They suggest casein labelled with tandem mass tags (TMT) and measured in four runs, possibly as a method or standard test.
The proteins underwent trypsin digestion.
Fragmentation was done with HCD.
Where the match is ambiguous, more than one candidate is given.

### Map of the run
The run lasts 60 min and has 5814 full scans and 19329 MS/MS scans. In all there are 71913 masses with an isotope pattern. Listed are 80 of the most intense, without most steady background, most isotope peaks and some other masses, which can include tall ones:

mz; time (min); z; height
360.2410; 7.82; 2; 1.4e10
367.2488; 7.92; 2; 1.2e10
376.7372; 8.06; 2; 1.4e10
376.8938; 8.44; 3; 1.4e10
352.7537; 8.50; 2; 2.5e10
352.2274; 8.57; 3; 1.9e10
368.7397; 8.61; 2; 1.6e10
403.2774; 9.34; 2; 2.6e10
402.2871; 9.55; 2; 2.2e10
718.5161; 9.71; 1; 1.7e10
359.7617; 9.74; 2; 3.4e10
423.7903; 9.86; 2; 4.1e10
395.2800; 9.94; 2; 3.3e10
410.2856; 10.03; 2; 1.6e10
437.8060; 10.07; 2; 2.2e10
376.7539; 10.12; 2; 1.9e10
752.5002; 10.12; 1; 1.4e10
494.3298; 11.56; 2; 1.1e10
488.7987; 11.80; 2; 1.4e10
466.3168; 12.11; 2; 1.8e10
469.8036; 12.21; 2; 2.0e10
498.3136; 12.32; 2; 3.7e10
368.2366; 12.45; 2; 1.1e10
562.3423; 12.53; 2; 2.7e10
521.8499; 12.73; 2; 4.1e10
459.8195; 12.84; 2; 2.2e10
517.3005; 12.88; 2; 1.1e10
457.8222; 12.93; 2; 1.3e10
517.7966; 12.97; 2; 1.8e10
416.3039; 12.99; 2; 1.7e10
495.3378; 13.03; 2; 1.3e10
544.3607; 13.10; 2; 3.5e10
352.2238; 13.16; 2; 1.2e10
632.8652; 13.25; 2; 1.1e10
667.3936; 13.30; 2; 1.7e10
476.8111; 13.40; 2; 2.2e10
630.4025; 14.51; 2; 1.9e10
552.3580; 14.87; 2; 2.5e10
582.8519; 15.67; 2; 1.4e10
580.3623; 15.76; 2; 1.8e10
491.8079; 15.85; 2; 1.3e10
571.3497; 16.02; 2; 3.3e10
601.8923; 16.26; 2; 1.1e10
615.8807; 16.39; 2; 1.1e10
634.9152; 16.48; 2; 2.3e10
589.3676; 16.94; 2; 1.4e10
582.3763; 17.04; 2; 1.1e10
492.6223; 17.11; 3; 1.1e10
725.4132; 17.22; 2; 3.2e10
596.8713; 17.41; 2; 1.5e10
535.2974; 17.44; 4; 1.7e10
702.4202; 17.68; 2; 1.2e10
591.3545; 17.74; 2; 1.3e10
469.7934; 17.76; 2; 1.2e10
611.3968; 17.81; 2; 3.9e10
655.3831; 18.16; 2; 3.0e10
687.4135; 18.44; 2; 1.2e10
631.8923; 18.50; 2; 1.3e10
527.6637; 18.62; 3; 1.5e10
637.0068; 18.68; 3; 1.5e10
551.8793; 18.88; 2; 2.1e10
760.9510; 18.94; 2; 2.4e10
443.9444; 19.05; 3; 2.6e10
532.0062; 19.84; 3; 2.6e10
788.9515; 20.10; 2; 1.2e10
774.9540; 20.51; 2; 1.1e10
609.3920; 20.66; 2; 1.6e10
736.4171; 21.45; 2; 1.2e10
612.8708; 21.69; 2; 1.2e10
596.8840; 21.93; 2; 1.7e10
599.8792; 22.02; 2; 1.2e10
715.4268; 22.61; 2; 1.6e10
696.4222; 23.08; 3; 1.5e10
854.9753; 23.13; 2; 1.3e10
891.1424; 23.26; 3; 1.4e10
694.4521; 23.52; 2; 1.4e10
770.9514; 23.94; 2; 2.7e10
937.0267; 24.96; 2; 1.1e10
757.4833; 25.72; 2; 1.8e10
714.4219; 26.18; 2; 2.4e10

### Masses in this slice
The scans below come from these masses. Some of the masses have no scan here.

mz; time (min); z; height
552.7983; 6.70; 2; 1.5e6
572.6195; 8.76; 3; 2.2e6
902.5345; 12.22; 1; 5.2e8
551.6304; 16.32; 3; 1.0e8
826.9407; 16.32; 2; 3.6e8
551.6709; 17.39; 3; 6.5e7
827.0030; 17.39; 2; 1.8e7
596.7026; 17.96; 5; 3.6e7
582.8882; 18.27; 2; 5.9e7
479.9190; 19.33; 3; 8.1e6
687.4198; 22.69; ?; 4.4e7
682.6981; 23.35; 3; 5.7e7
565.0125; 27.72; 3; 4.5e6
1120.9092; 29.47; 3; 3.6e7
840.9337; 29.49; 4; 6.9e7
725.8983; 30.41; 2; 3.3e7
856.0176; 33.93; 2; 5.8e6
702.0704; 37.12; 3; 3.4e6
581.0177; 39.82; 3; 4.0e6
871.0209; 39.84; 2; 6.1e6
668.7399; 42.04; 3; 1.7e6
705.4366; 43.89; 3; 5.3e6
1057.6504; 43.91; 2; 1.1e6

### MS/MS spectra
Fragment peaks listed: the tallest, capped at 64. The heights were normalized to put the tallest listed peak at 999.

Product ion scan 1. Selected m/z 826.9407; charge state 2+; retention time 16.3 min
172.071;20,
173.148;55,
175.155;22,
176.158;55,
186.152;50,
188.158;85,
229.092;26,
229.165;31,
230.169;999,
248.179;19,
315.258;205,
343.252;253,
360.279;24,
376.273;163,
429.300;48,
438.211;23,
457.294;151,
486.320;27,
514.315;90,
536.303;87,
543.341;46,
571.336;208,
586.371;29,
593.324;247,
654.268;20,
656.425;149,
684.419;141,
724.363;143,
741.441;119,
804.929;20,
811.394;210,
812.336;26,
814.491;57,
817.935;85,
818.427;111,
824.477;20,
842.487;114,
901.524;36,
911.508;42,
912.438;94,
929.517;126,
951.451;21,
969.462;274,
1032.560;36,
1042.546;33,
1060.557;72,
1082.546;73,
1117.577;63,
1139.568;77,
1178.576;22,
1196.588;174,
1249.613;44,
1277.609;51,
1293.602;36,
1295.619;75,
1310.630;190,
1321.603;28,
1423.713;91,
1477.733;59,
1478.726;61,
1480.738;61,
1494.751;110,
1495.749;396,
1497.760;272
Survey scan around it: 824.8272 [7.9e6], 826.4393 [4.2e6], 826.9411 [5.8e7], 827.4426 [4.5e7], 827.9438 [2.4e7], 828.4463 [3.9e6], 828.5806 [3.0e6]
Ranking:
1) [TMT6plex]-LNGGLGTSMGC[Carbamidomethyl]K[TMT6plex] (confidence 99%)
Marked peaks: 230.169 -> whole tag; 969.462 -> y7; 343.252 -> b1; 593.324 -> y3; 811.394 -> y5; 571.336 -> b4; 315.258 -> a1; 1310.630 -> y11; 1196.588 -> y10; 376.273 -> y1; 457.294 -> b2; 656.425 -> a5; 724.363 -> y4; 684.419 -> b5; 929.517 -> b8; 741.441 -> b6; 842.487 -> b7; 818.427 -> parent-NH3^2; 912.438 -> y6; 514.315 -> b3; 536.303 -> y2; 817.935 -> parent-H2O^2; 1139.568 -> y9; 1082.546 -> y8; 1060.557 -> b9; 1117.577 -> b10; 814.491 -> a7; 1277.609 -> b11; 429.300 -> a2; 543.341 -> a4; 1249.613 -> a11; 911.508 -> b8-H2O; 901.524 -> a8; 1032.560 -> a9; 1293.602 -> y11-NH3; 1042.546 -> b9-H2O; 486.320 -> a3; 229.092 -> NGG internal; 1178.576 -> y10-H2O; 951.451 -> y7-H2O; 172.071 -> NG internal; 824.477 -> b7-H2O

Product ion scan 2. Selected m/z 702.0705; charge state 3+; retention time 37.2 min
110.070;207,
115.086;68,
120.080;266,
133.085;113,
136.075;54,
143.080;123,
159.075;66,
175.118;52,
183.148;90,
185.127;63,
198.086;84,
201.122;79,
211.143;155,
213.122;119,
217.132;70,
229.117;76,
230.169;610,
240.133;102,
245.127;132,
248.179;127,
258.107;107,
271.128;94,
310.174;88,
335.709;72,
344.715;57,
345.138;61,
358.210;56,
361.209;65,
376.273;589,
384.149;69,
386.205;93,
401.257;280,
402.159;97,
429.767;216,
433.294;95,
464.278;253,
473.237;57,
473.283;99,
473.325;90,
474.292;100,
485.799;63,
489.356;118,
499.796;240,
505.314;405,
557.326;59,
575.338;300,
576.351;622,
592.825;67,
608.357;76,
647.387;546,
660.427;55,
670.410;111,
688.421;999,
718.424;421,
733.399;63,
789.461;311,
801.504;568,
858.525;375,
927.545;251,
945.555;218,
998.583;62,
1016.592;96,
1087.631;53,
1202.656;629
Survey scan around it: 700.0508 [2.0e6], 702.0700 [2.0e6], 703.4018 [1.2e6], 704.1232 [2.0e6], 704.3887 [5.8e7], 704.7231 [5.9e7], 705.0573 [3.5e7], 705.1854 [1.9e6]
Ranking:
1) [TMT6plex]-MLTLLGSAADIAAAAEK[TMT6plex] (confidence 99%)
Marked peaks: 688.421 -> b4; 1202.656 -> b10; 576.351 -> y3; 230.169 -> whole tag; 376.273 -> y1; 801.504 -> b5; 647.387 -> y4; 718.424 -> y5; 505.314 -> y2; 858.525 -> b6; 789.461 -> y6; 575.338 -> b3; 927.545 -> b7-H2O; 945.555 -> b7; 143.080 -> AA internal; 670.410 -> b4-H2O; 258.107 -> AAD internal; 474.292 -> b2; 1016.592 -> b8; 201.122 -> DI-CO internal; 229.117 -> DI internal; 115.086 -> AA-CO internal; 159.075 -> SA internal; 361.209 -> b1; 185.127 -> IA internal; 998.583 -> b8-H2O; 345.138 -> SAAD internal; 557.326 -> b3-H2O; 660.427 -> a4; 1087.631 -> b9

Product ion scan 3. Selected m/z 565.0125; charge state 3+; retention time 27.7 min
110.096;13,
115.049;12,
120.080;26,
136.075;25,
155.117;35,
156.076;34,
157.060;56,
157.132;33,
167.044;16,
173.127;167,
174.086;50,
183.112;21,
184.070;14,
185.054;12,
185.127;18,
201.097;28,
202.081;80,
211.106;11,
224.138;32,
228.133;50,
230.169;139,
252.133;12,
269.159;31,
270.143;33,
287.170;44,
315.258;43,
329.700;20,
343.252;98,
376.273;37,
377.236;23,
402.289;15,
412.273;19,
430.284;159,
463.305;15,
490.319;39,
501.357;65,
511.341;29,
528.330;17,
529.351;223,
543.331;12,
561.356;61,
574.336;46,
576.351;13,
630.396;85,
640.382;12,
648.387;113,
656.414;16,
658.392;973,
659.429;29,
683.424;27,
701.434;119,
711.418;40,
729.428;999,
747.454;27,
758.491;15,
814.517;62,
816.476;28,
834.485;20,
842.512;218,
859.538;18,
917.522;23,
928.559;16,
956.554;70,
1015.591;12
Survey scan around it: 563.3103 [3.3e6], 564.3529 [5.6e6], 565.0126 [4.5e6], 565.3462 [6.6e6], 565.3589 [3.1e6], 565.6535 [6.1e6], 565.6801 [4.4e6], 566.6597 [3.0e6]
Ranking:
1) [TMT6plex]-FLASVSTVLT[Dehydrated]SK[TMT6plex] (confidence 80%)
2) [TMT6plex]-FIASVSTVLT[Dehydrated]SK[TMT6plex] (confidence 5%)
3) something unlisted (confidence 15%)
These differ only by I and L, which have the same mass.
Marked peaks, assuming the first: 842.512 -> y6-NH3; 230.169 -> whole tag; 648.387 -> b4; 561.356 -> b3; 490.319 -> b2; 376.273 -> y1; 659.429 -> y4; 816.476 -> b6-H2O; 747.454 -> b5; 120.080 -> imm. F; 377.236 -> b1; 917.522 -> b7-H2O; 834.485 -> b6; 859.538 -> y6; 528.330 -> y3-H2O; 928.559 -> y7-H2O; 463.305 -> y2; 758.491 -> y5

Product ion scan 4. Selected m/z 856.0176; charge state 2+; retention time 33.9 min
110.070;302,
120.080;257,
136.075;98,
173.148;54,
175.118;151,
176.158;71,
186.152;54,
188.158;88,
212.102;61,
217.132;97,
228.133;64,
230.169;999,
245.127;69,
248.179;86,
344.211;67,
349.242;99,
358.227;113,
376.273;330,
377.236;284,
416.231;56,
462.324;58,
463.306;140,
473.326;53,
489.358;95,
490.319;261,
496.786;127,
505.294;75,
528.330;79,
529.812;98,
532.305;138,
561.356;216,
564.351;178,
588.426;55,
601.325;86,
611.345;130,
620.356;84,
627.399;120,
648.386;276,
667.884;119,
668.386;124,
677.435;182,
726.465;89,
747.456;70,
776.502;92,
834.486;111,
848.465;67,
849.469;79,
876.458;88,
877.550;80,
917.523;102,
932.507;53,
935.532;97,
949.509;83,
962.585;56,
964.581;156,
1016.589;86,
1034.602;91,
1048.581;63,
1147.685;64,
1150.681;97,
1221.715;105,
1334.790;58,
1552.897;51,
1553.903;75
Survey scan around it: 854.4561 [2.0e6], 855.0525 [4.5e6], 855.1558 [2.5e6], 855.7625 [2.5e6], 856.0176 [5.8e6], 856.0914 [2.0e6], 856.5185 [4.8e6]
Ranking:
1) [TMT6plex]-FLASVSTVLTSK[TMT6plex] (confidence 85%)
2) [TMT6plex]-FIASVSTVLTSK[TMT6plex] (confidence 15%)
These differ only by I and L, which have the same mass.
Marked peaks, assuming the first: 230.169 -> whole tag; 376.273 -> y1; 377.236 -> b1; 648.386 -> b4; 490.319 -> b2; 120.080 -> imm. F; 561.356 -> b3; 677.435 -> y4; 564.351 -> y3; 964.581 -> y7; 463.306 -> y2; 834.486 -> b6; 1221.715 -> y10; 917.523 -> b7-H2O; 349.242 -> a1; 1150.681 -> y9; 935.532 -> b7; 776.502 -> y5; 1034.602 -> b8; 1016.589 -> b8-H2O; 877.550 -> y6; 747.456 -> b5; 1147.685 -> b9; 462.324 -> a2; 1334.790 -> y11
Apparently also in the isolation window: [TMT6plex]-VYQIDTVINLNVPFEVIK[TMT6plex], 3+, precursor 854.83. Ions: 489.358 -> y2; 588.426 -> y3; 620.356 -> b3; 848.465 -> b5; 949.509 -> b6; 1048.581 -> b7

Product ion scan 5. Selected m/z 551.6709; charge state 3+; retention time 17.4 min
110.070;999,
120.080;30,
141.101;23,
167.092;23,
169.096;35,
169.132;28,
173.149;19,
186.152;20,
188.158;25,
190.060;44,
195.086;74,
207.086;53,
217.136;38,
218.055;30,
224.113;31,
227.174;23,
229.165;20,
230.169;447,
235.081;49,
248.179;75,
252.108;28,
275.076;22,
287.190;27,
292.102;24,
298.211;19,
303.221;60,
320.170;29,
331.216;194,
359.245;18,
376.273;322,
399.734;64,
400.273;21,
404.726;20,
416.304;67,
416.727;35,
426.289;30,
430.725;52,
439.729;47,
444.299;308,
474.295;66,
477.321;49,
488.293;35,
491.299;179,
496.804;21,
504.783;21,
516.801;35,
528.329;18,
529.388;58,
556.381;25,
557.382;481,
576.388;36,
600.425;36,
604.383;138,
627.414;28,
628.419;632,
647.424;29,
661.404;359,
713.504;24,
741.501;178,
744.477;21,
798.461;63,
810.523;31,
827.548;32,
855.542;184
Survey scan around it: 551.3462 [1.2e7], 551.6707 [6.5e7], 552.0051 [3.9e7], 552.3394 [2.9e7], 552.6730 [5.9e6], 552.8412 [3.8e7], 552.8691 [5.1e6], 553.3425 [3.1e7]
Ranking:
1) [TMT6plex]-TILALNHGLDK[TMT6plex] (confidence 99%)
Marked peaks: 110.070 -> imm. H; 628.419 -> b4; 557.382 -> b3; 230.169 -> whole tag; 661.404 -> y4; 376.273 -> y1; 444.299 -> b2; 331.216 -> b1; 855.542 -> b6; 491.299 -> y2; 741.501 -> b5; 604.383 -> y3; 195.086 -> HG internal; 416.304 -> a2; 399.734 -> y5^2; 798.461 -> y5; 303.221 -> a1; 529.388 -> a3; 600.425 -> a4; 488.293 -> b7-NH3^2; 516.801 -> b8-NH3^2; 827.548 -> a6; 224.113 -> NH-CO internal; 426.289 -> b2-H2O; 252.108 -> NH internal; 713.504 -> a5; 227.174 -> IL internal; 167.092 -> HG-CO internal; 504.783 -> y7-NH3^2; 496.804 -> b7^2; 298.211 -> ILA internal; 359.245 -> y1-NH3

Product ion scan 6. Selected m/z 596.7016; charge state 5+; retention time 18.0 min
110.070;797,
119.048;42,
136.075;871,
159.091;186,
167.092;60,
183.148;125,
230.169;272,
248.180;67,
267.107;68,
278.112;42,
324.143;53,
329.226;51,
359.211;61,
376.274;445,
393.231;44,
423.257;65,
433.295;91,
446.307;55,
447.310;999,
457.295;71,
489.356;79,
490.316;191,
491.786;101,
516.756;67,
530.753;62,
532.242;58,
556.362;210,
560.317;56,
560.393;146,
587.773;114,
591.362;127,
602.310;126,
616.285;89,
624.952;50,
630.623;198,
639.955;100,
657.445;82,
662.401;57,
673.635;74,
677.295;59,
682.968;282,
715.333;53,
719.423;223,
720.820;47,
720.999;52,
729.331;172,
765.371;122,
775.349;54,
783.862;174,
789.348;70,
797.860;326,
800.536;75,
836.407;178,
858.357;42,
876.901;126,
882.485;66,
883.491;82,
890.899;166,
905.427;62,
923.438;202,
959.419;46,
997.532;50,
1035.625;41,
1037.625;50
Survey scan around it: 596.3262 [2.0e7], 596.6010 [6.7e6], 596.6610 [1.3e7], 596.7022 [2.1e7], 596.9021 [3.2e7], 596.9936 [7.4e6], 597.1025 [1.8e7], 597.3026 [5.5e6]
Ranking:
1) [TMT6plex]-EWGYASHNGPEHWHELYPIAK[TMT6plex] (confidence 99%)
Marked peaks: 447.310 -> y2; 136.075 -> imm. Y; 110.070 -> imm. H; 376.274 -> y1; 797.860 -> b12^2; 682.968 -> b15^3; 230.169 -> whole tag; 923.438 -> b6; 159.091 -> imm. W; 836.407 -> b5; 729.331 -> b11^2; 890.899 -> b13^2; 560.393 -> y3; 602.310 -> b3; 765.371 -> b4; 587.773 -> b8^2; 639.955 -> b14^3; 616.285 -> b9^2; 657.445 -> y4; 789.348 -> b12-NH3^2; 267.107 -> EH internal; 905.427 -> b6-H2O; 530.753 -> b7^2; 359.211 -> b1; 532.242 -> b12^3; 324.143 -> HW internal; 329.226 -> y4^2; 720.820 -> b11-NH3^2; 959.419 -> b14^2

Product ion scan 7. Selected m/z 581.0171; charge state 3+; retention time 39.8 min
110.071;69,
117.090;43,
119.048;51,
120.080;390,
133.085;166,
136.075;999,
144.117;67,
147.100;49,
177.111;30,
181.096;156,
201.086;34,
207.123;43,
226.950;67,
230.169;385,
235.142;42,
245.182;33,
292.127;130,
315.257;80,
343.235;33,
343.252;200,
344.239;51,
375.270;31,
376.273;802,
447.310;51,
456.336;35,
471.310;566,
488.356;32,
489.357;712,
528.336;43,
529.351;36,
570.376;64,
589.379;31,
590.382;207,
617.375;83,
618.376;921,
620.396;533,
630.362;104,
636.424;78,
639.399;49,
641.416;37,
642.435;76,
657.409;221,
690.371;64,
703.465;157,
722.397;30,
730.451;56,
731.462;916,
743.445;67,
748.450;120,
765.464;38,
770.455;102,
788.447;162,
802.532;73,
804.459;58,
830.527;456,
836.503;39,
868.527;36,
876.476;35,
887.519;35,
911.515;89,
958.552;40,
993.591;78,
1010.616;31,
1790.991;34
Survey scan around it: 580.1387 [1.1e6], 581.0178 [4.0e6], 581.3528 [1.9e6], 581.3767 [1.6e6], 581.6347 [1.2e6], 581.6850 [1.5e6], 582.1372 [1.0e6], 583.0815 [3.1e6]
Ranking:
1) [TMT6plex]-IQFLVYQMLK[TMT6plex] (confidence 99%)
Marked peaks: 136.075 -> imm. Y; 618.376 -> b3; 731.462 -> b4; 376.273 -> y1; 489.357 -> y2; 471.310 -> b2; 620.396 -> y3; 830.527 -> b5; 120.080 -> imm. F; 230.169 -> whole tag; 590.382 -> a3; 343.252 -> b1; 703.465 -> a4; 292.127 -> YQ internal; 748.450 -> y4; 911.515 -> y5; 315.257 -> a1; 993.591 -> b6; 802.532 -> a5; 245.182 -> y2^2

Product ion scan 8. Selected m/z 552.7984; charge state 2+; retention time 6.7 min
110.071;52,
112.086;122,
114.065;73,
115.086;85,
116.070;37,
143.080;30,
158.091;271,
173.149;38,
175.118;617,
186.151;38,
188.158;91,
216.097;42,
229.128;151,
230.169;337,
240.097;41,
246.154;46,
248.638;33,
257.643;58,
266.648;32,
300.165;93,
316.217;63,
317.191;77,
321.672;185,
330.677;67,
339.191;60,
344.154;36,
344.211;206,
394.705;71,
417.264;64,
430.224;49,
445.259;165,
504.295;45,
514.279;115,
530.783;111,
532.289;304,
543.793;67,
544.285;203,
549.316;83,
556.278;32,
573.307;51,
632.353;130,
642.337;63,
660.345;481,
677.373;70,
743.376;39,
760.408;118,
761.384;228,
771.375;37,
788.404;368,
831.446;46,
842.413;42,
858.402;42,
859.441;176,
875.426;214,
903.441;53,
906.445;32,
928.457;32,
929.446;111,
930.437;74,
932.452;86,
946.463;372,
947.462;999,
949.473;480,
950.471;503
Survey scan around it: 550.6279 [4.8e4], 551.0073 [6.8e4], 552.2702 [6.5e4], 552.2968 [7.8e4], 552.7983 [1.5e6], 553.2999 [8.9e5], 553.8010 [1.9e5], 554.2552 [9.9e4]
Ranking:
1) [TMT6plex]-NTSQQAAR (confidence 99%)
Marked peaks: 175.118 -> y1; 660.345 -> b4; 788.404 -> b5; 230.169 -> whole tag; 532.289 -> b3; 158.091 -> y1-NH3; 761.384 -> y7; 344.211 -> b1; 544.285 -> parent-NH3^2; 859.441 -> b6; 445.259 -> b2; 229.128 -> y2-NH3; 632.353 -> a4; 112.086 -> imm. R-NH3; 760.408 -> a5; 514.279 -> b3-H2O; 300.165 -> y3-NH3; 115.086 -> AA-CO internal; 317.191 -> y3; 543.793 -> parent-H2O^2; 417.264 -> a2; 642.337 -> b4-H2O; 316.217 -> a1; 573.307 -> y5; 246.154 -> y2; 831.446 -> a6; 504.295 -> a3; 216.097 -> SQ internal; 842.413 -> b6-NH3; 743.376 -> y7-H2O; 771.375 -> b5-NH3; 344.154 -> SQQ internal; 556.278 -> y5-NH3; 143.080 -> AA internal

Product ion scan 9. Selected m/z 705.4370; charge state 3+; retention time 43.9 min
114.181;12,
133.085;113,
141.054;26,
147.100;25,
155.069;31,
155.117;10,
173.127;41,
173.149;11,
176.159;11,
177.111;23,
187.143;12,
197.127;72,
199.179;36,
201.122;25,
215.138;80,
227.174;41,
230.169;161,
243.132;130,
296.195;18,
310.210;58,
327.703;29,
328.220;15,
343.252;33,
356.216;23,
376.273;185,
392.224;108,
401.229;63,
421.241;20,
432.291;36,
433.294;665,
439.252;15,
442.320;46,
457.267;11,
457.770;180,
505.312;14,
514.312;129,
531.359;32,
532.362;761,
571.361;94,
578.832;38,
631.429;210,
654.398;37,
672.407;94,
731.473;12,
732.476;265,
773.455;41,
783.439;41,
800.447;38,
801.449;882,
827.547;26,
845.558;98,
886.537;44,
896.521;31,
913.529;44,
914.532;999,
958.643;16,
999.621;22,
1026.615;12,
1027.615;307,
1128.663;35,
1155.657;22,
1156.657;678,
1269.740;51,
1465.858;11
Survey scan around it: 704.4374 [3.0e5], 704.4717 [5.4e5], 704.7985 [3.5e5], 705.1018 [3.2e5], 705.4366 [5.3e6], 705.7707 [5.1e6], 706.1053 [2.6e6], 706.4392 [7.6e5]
Ranking:
1) [TMT6plex]-LVETELLEILTVVGK[TMT6plex] (confidence 99%)
Marked peaks: 914.532 -> b6; 801.449 -> b5; 532.362 -> y3; 1156.657 -> b8; 433.294 -> y2; 1027.615 -> b7; 732.476 -> y5; 631.429 -> y4; 376.273 -> y1; 230.169 -> whole tag; 243.132 -> EL internal; 845.558 -> y6; 571.361 -> b3; 672.407 -> b4; 215.138 -> LT internal; 197.127 -> LT-H2O internal; 310.210 -> ILT-H2O internal; 1269.740 -> b9; 442.320 -> b2; 886.537 -> a6; 773.455 -> a5; 173.127 -> TV-CO internal; 227.174 -> LL internal; 783.439 -> b5-H2O; 654.398 -> b4-H2O; 199.179 -> LL-CO internal; 1128.663 -> a8; 343.252 -> b1; 896.521 -> b6-H2O; 827.547 -> y6-H2O; 201.122 -> TV internal; 356.216 -> ELL internal; 999.621 -> a7; 958.643 -> y7; 328.220 -> ILT internal; 187.143 -> LT-CO internal; 1465.858 -> b11-H2O

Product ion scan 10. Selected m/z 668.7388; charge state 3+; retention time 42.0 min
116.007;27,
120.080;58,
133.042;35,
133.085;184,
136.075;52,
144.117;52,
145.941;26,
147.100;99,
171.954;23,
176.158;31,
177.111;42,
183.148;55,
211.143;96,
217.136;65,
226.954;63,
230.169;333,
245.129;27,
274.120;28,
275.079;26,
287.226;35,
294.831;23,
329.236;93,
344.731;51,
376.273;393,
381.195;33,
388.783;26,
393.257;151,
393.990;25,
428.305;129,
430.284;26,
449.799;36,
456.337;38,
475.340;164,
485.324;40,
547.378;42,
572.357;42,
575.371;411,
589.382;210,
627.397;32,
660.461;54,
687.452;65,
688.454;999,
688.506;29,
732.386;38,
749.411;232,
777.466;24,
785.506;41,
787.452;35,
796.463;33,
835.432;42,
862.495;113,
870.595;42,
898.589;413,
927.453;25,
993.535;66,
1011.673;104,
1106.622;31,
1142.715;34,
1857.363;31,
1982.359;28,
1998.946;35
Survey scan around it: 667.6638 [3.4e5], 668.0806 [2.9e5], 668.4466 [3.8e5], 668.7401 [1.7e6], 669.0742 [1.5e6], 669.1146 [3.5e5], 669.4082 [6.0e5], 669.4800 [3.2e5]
Ranking:
1) [TMT6plex]-VVFIPLLMLC[Carbamidomethyl]NVK[TMT6plex] (confidence 99%)
Marked peaks: 688.454 -> b4; 898.589 -> b6; 575.371 -> b3; 376.273 -> y1; 230.169 -> whole tag; 749.411 -> y4; 589.382 -> y3; 475.340 -> y2; 428.305 -> b2; 862.495 -> y5; 1011.673 -> b7; 211.143 -> IP internal; 329.236 -> b1; 993.535 -> y6; 217.136 -> LM-CO internal; 120.080 -> imm. F; 183.148 -> IP-CO internal; 660.461 -> a4; 870.595 -> a6; 572.357 -> y3-NH3; 547.378 -> a3; 785.506 -> b5; 732.386 -> y4-NH3; 133.042 -> imm. C(cam); 1142.715 -> b8; 1106.622 -> y7; 274.120 -> LC[Carbamidomethyl] internal; 245.129 -> LM internal; 275.079 -> C[Carbamidomethyl]N internal

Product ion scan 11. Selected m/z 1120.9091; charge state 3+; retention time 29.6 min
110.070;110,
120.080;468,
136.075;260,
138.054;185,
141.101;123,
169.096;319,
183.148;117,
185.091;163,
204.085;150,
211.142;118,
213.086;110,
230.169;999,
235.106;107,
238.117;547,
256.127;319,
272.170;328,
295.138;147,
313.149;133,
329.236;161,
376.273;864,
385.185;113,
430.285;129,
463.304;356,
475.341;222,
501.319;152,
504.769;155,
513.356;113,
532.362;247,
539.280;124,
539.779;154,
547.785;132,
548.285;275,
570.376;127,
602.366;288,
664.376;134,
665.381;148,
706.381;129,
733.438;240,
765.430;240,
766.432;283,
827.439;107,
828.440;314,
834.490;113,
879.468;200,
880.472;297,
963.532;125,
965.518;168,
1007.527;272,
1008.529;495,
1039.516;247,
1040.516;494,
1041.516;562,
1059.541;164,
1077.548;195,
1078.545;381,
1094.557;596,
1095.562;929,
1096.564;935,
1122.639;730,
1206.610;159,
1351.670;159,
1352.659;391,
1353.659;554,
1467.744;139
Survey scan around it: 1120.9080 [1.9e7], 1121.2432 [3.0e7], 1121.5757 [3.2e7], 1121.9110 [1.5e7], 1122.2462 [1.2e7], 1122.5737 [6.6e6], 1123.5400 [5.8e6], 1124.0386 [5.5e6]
Ranking:
1) [TMT6plex]-VTATYNQSPASFLSSILPSQPDYSNSK[TMT6plex] (confidence 99%)
Marked peaks: 230.169 -> whole tag; 376.273 -> y1; 1094.557 -> b8; 1041.516 -> y17-NH3^2; 238.117 -> SPA-H2O internal; 120.080 -> imm. F; 463.304 -> y2; 256.127 -> SPA internal; 602.366 -> b4; 1007.527 -> b7; 136.075 -> imm. Y; 1039.516 -> y7; 765.430 -> b5; 879.468 -> b6; 329.236 -> b1; 1351.670 -> y10; 501.319 -> b3; 295.138 -> QSP-H2O internal; 664.376 -> y4; 313.149 -> QSP internal; 430.285 -> b2; 827.439 -> y5

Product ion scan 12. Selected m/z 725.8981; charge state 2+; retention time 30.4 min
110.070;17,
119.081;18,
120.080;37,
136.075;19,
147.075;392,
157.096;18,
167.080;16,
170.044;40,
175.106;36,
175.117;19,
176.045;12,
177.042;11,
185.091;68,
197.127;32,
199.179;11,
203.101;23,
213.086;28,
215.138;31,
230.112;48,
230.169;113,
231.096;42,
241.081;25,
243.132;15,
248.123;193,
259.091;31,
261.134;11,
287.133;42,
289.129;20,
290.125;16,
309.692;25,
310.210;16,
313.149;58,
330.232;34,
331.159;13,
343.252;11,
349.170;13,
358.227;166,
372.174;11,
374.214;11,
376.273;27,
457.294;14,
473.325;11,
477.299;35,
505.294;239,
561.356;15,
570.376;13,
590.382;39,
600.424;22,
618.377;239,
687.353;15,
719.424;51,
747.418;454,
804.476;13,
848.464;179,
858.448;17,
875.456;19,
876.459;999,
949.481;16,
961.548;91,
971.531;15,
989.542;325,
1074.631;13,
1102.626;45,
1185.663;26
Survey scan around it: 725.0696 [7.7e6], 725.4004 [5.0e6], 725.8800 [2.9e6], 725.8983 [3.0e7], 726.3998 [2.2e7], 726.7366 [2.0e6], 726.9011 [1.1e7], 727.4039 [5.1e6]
Ranking:
1) [TMT6plex]-QFLEELLTTQ (confidence 99%)
Marked peaks: 876.459 -> b5; 747.418 -> b4; 147.075 -> y1; 989.542 -> b6; 505.294 -> b2; 618.377 -> b3; 248.123 -> y2; 848.464 -> a5; 358.227 -> b1; 230.169 -> whole tag; 961.548 -> a6; 185.091 -> TT-H2O internal; 719.424 -> a4; 230.112 -> y2-H2O; 1102.626 -> b7; 231.096 -> y2-NH3; 590.382 -> a3; 120.080 -> imm. F; 175.106 -> TT-CO internal; 477.299 -> a2; 330.232 -> a1; 197.127 -> LT-H2O internal; 215.138 -> LT internal; 259.091 -> EE internal; 1185.663 -> b8-H2O; 241.081 -> EE-H2O internal; 203.101 -> TT internal; 858.448 -> b5-H2O; 971.531 -> b6-H2O; 243.132 -> LE internal; 687.353 -> y6-NH3; 349.170 -> y3; 331.159 -> y3-H2O; 1074.631 -> a7; 372.174 -> LEE internal

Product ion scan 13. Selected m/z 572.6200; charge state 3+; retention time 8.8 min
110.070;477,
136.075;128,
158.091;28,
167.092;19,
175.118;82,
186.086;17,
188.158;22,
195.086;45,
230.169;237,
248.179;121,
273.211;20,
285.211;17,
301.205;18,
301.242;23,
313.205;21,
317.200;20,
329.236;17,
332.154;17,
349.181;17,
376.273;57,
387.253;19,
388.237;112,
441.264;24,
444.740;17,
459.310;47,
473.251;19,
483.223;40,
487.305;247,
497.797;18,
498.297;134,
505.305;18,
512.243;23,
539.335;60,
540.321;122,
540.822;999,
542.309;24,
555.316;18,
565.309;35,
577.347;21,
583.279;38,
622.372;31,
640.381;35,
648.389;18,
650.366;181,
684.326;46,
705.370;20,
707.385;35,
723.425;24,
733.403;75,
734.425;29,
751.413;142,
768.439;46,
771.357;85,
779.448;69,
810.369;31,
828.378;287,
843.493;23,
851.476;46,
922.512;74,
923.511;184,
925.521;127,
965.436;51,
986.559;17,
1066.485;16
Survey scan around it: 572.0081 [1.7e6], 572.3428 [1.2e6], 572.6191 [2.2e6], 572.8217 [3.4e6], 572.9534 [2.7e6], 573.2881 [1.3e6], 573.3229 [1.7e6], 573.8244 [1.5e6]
Ranking:
1) [TMT6plex]-SAVYTHGSTAYSSR (confidence 99%)
Marked peaks: 110.070 -> imm. H; 828.378 -> y8; 487.305 -> b3; 230.169 -> whole tag; 650.366 -> b4; 751.413 -> b5; 136.075 -> imm. Y; 388.237 -> b2; 771.357 -> y7; 175.118 -> y1; 733.403 -> b5-H2O; 965.436 -> y9; 459.310 -> a3; 684.326 -> y6; 195.086 -> HG internal; 483.223 -> y9^2; 583.279 -> y5; 622.372 -> a4; 810.369 -> y8-H2O; 158.091 -> y1-NH3; 512.243 -> y4; 317.200 -> b1; 473.251 -> b7^2; 167.092 -> HG-CO internal; 332.154 -> y3-NH3; 444.740 -> b6^2; 349.181 -> y3; 1066.485 -> y10

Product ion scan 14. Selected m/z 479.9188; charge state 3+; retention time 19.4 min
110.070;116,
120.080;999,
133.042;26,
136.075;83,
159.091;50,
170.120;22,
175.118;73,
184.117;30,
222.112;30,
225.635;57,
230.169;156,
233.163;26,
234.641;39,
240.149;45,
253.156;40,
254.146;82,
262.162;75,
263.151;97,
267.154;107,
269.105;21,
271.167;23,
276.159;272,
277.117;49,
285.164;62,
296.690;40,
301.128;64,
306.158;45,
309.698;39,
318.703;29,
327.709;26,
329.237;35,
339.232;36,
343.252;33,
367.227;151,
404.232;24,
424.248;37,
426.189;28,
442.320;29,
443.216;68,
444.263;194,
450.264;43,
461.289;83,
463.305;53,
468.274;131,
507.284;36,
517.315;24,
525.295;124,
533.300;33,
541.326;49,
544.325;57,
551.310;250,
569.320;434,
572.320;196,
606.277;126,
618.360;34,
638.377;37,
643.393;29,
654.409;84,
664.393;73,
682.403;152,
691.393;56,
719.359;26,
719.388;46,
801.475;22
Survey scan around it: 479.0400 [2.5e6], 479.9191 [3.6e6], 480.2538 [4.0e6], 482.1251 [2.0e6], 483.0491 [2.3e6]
Ranking:
1) [TMT6plex]-VDQFLYHMR (confidence 99%)
Marked peaks: 120.080 -> imm. F; 572.320 -> b3; 444.263 -> b2; 230.169 -> whole tag; 606.277 -> y4; 110.070 -> imm. H; 136.075 -> imm. Y; 175.118 -> y1; 443.216 -> y3; 544.325 -> a3; 691.393 -> a4; 719.388 -> b4; 306.158 -> y2; 329.237 -> b1; 222.112 -> y3^2; 426.189 -> y3-NH3; 719.359 -> y5

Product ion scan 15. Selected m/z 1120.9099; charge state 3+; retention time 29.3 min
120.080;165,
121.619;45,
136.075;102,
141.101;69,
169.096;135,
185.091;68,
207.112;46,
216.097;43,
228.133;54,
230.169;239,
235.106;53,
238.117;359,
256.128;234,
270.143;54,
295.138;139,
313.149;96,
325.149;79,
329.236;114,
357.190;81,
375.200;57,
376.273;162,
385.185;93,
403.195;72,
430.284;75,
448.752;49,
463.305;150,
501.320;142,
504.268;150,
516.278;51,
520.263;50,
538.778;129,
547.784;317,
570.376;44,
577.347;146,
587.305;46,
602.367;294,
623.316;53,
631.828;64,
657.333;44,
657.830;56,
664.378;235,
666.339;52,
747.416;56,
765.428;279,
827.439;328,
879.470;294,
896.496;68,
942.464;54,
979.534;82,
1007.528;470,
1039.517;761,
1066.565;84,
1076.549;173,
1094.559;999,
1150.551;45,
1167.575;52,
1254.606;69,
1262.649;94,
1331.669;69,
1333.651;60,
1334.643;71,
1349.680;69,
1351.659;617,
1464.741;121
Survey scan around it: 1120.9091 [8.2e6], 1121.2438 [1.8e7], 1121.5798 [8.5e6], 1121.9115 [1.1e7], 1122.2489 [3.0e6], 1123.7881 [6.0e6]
Same precursor as scan 11 and at about the same time. Recurring here: scan 11's b7, b8, y1, y2, y4, y5, y7 and y10.
Ranking:
1) [TMT6plex]-VTATYNQSPASFLSSILPSQPDYSNSK[TMT6plex] (confidence 99%)
Marked peaks: 1094.559 -> b8; 1039.517 -> y7; 1351.659 -> y10; 1007.528 -> b7; 238.117 -> SPA-H2O internal; 827.439 -> y5; 879.470 -> b6; 602.367 -> b4; 765.428 -> b5; 230.169 -> whole tag; 664.378 -> y4; 256.128 -> SPA internal; 1076.549 -> b8-H2O; 120.080 -> imm. F; 376.273 -> y1; 463.305 -> y2; 577.347 -> y3; 501.320 -> b3; 295.138 -> QSP-H2O internal; 169.096 -> PA internal; 1464.741 -> y11; 329.236 -> b1; 136.075 -> imm. Y; 313.149 -> QSP internal; 1262.649 -> b10; 1066.565 -> a8; 979.534 -> a7; 430.284 -> b2; 403.195 -> PASF internal; 1334.643 -> y10-NH3; 141.101 -> PA-CO internal; 1349.680 -> b11; 1254.606 -> y9; 1331.669 -> b11-H2O; 185.091 -> SP internal; 1333.651 -> y10-H2O; 747.416 -> b5-H2O; 942.464 -> y6; 235.106 -> SF internal; 1167.575 -> y8; 516.278 -> PASFL internal; 520.263 -> y7^2; 207.112 -> SF-CO internal; 1150.551 -> y8-NH3; 216.097 -> QS internal

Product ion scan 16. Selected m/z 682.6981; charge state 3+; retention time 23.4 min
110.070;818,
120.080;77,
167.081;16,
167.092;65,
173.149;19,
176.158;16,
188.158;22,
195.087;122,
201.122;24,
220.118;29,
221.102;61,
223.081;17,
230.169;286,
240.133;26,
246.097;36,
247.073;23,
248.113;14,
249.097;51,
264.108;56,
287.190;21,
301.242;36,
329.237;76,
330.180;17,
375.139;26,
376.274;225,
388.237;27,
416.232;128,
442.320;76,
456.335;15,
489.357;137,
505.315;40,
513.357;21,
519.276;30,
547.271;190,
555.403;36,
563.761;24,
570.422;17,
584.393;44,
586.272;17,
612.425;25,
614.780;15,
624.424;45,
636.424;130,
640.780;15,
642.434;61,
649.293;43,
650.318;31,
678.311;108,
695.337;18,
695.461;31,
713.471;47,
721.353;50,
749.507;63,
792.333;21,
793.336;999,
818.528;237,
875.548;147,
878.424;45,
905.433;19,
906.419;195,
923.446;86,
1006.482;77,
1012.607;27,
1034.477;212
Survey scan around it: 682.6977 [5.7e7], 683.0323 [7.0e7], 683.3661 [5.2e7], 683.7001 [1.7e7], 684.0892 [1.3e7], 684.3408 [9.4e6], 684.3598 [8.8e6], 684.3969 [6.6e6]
Ranking:
1) [TMT6plex]-GEMMDLQHGS[Dehydrated]LFLK[TMT6plex] (confidence 90%)
Marked peaks: 793.336 -> b5; 110.070 -> imm. H; 230.169 -> whole tag; 818.528 -> y5; 376.274 -> y1; 1034.477 -> b7; 906.419 -> b6; 547.271 -> b3; 875.548 -> y6; 489.357 -> y2; 636.424 -> y3; 416.232 -> b2; 195.087 -> HG internal; 678.311 -> b4; 1006.482 -> a7; 120.080 -> imm. F; 167.092 -> HG-CO internal; 749.507 -> y4; 264.108 -> HGS[Dehydrated] internal; 878.424 -> a6; 649.293 -> b10^2; 246.097 -> HGS[Dehydrated]-H2O internal; 650.318 -> a4; 519.276 -> a3; 388.237 -> a2; 1012.607 -> y7; 240.133 -> GS[Dehydrated]L internal; 247.073 -> MD internal; 287.190 -> b1; 586.272 -> b8^2; 330.180 -> S[Dehydrated]LF internal; 614.780 -> b9^2; 640.780 -> b10-NH3^2

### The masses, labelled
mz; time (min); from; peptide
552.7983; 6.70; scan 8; [TMT6plex]-NTSQQAAR
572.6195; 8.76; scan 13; [TMT6plex]-SAVYTHGSTAYSSR
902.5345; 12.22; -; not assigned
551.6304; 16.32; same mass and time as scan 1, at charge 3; [TMT6plex]-LNGGLGTSMGC[Carbamidomethyl]K[TMT6plex]
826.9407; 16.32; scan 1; [TMT6plex]-LNGGLGTSMGC[Carbamidomethyl]K[TMT6plex]
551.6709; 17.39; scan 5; [TMT6plex]-TILALNHGLDK[TMT6plex]
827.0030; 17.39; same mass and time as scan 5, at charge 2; [TMT6plex]-TILALNHGLDK[TMT6plex]
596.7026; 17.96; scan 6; [TMT6plex]-EWGYASHNGPEHWHELYPIAK[TMT6plex]
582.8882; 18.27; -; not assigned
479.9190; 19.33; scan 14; [TMT6plex]-VDQFLYHMR
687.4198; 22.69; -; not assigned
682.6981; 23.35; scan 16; [TMT6plex]-GEMMDLQHGS[Dehydrated]LFLK[TMT6plex]
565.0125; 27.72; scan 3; [TMT6plex]-FLASVSTVLT[Dehydrated]SK[TMT6plex] (I or L uncertain)
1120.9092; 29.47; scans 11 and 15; [TMT6plex]-VTATYNQSPASFLSSILPSQPDYSNSK[TMT6plex]
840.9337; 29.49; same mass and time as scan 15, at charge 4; [TMT6plex]-VTATYNQSPASFLSSILPSQPDYSNSK[TMT6plex]
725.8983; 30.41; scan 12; [TMT6plex]-QFLEELLTTQ
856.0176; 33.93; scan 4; [TMT6plex]-FLASVSTVLTSK[TMT6plex]
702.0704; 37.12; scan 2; [TMT6plex]-MLTLLGSAADIAAAAEK[TMT6plex]
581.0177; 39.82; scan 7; [TMT6plex]-IQFLVYQMLK[TMT6plex]
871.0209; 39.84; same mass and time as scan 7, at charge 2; [TMT6plex]-IQFLVYQMLK[TMT6plex]
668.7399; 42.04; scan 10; [TMT6plex]-VVFIPLLMLC[Carbamidomethyl]NVK[TMT6plex]
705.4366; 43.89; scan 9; [TMT6plex]-LVETELLEILTVVGK[TMT6plex]
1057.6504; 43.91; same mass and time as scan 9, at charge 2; [TMT6plex]-LVETELLEILTVVGK[TMT6plex]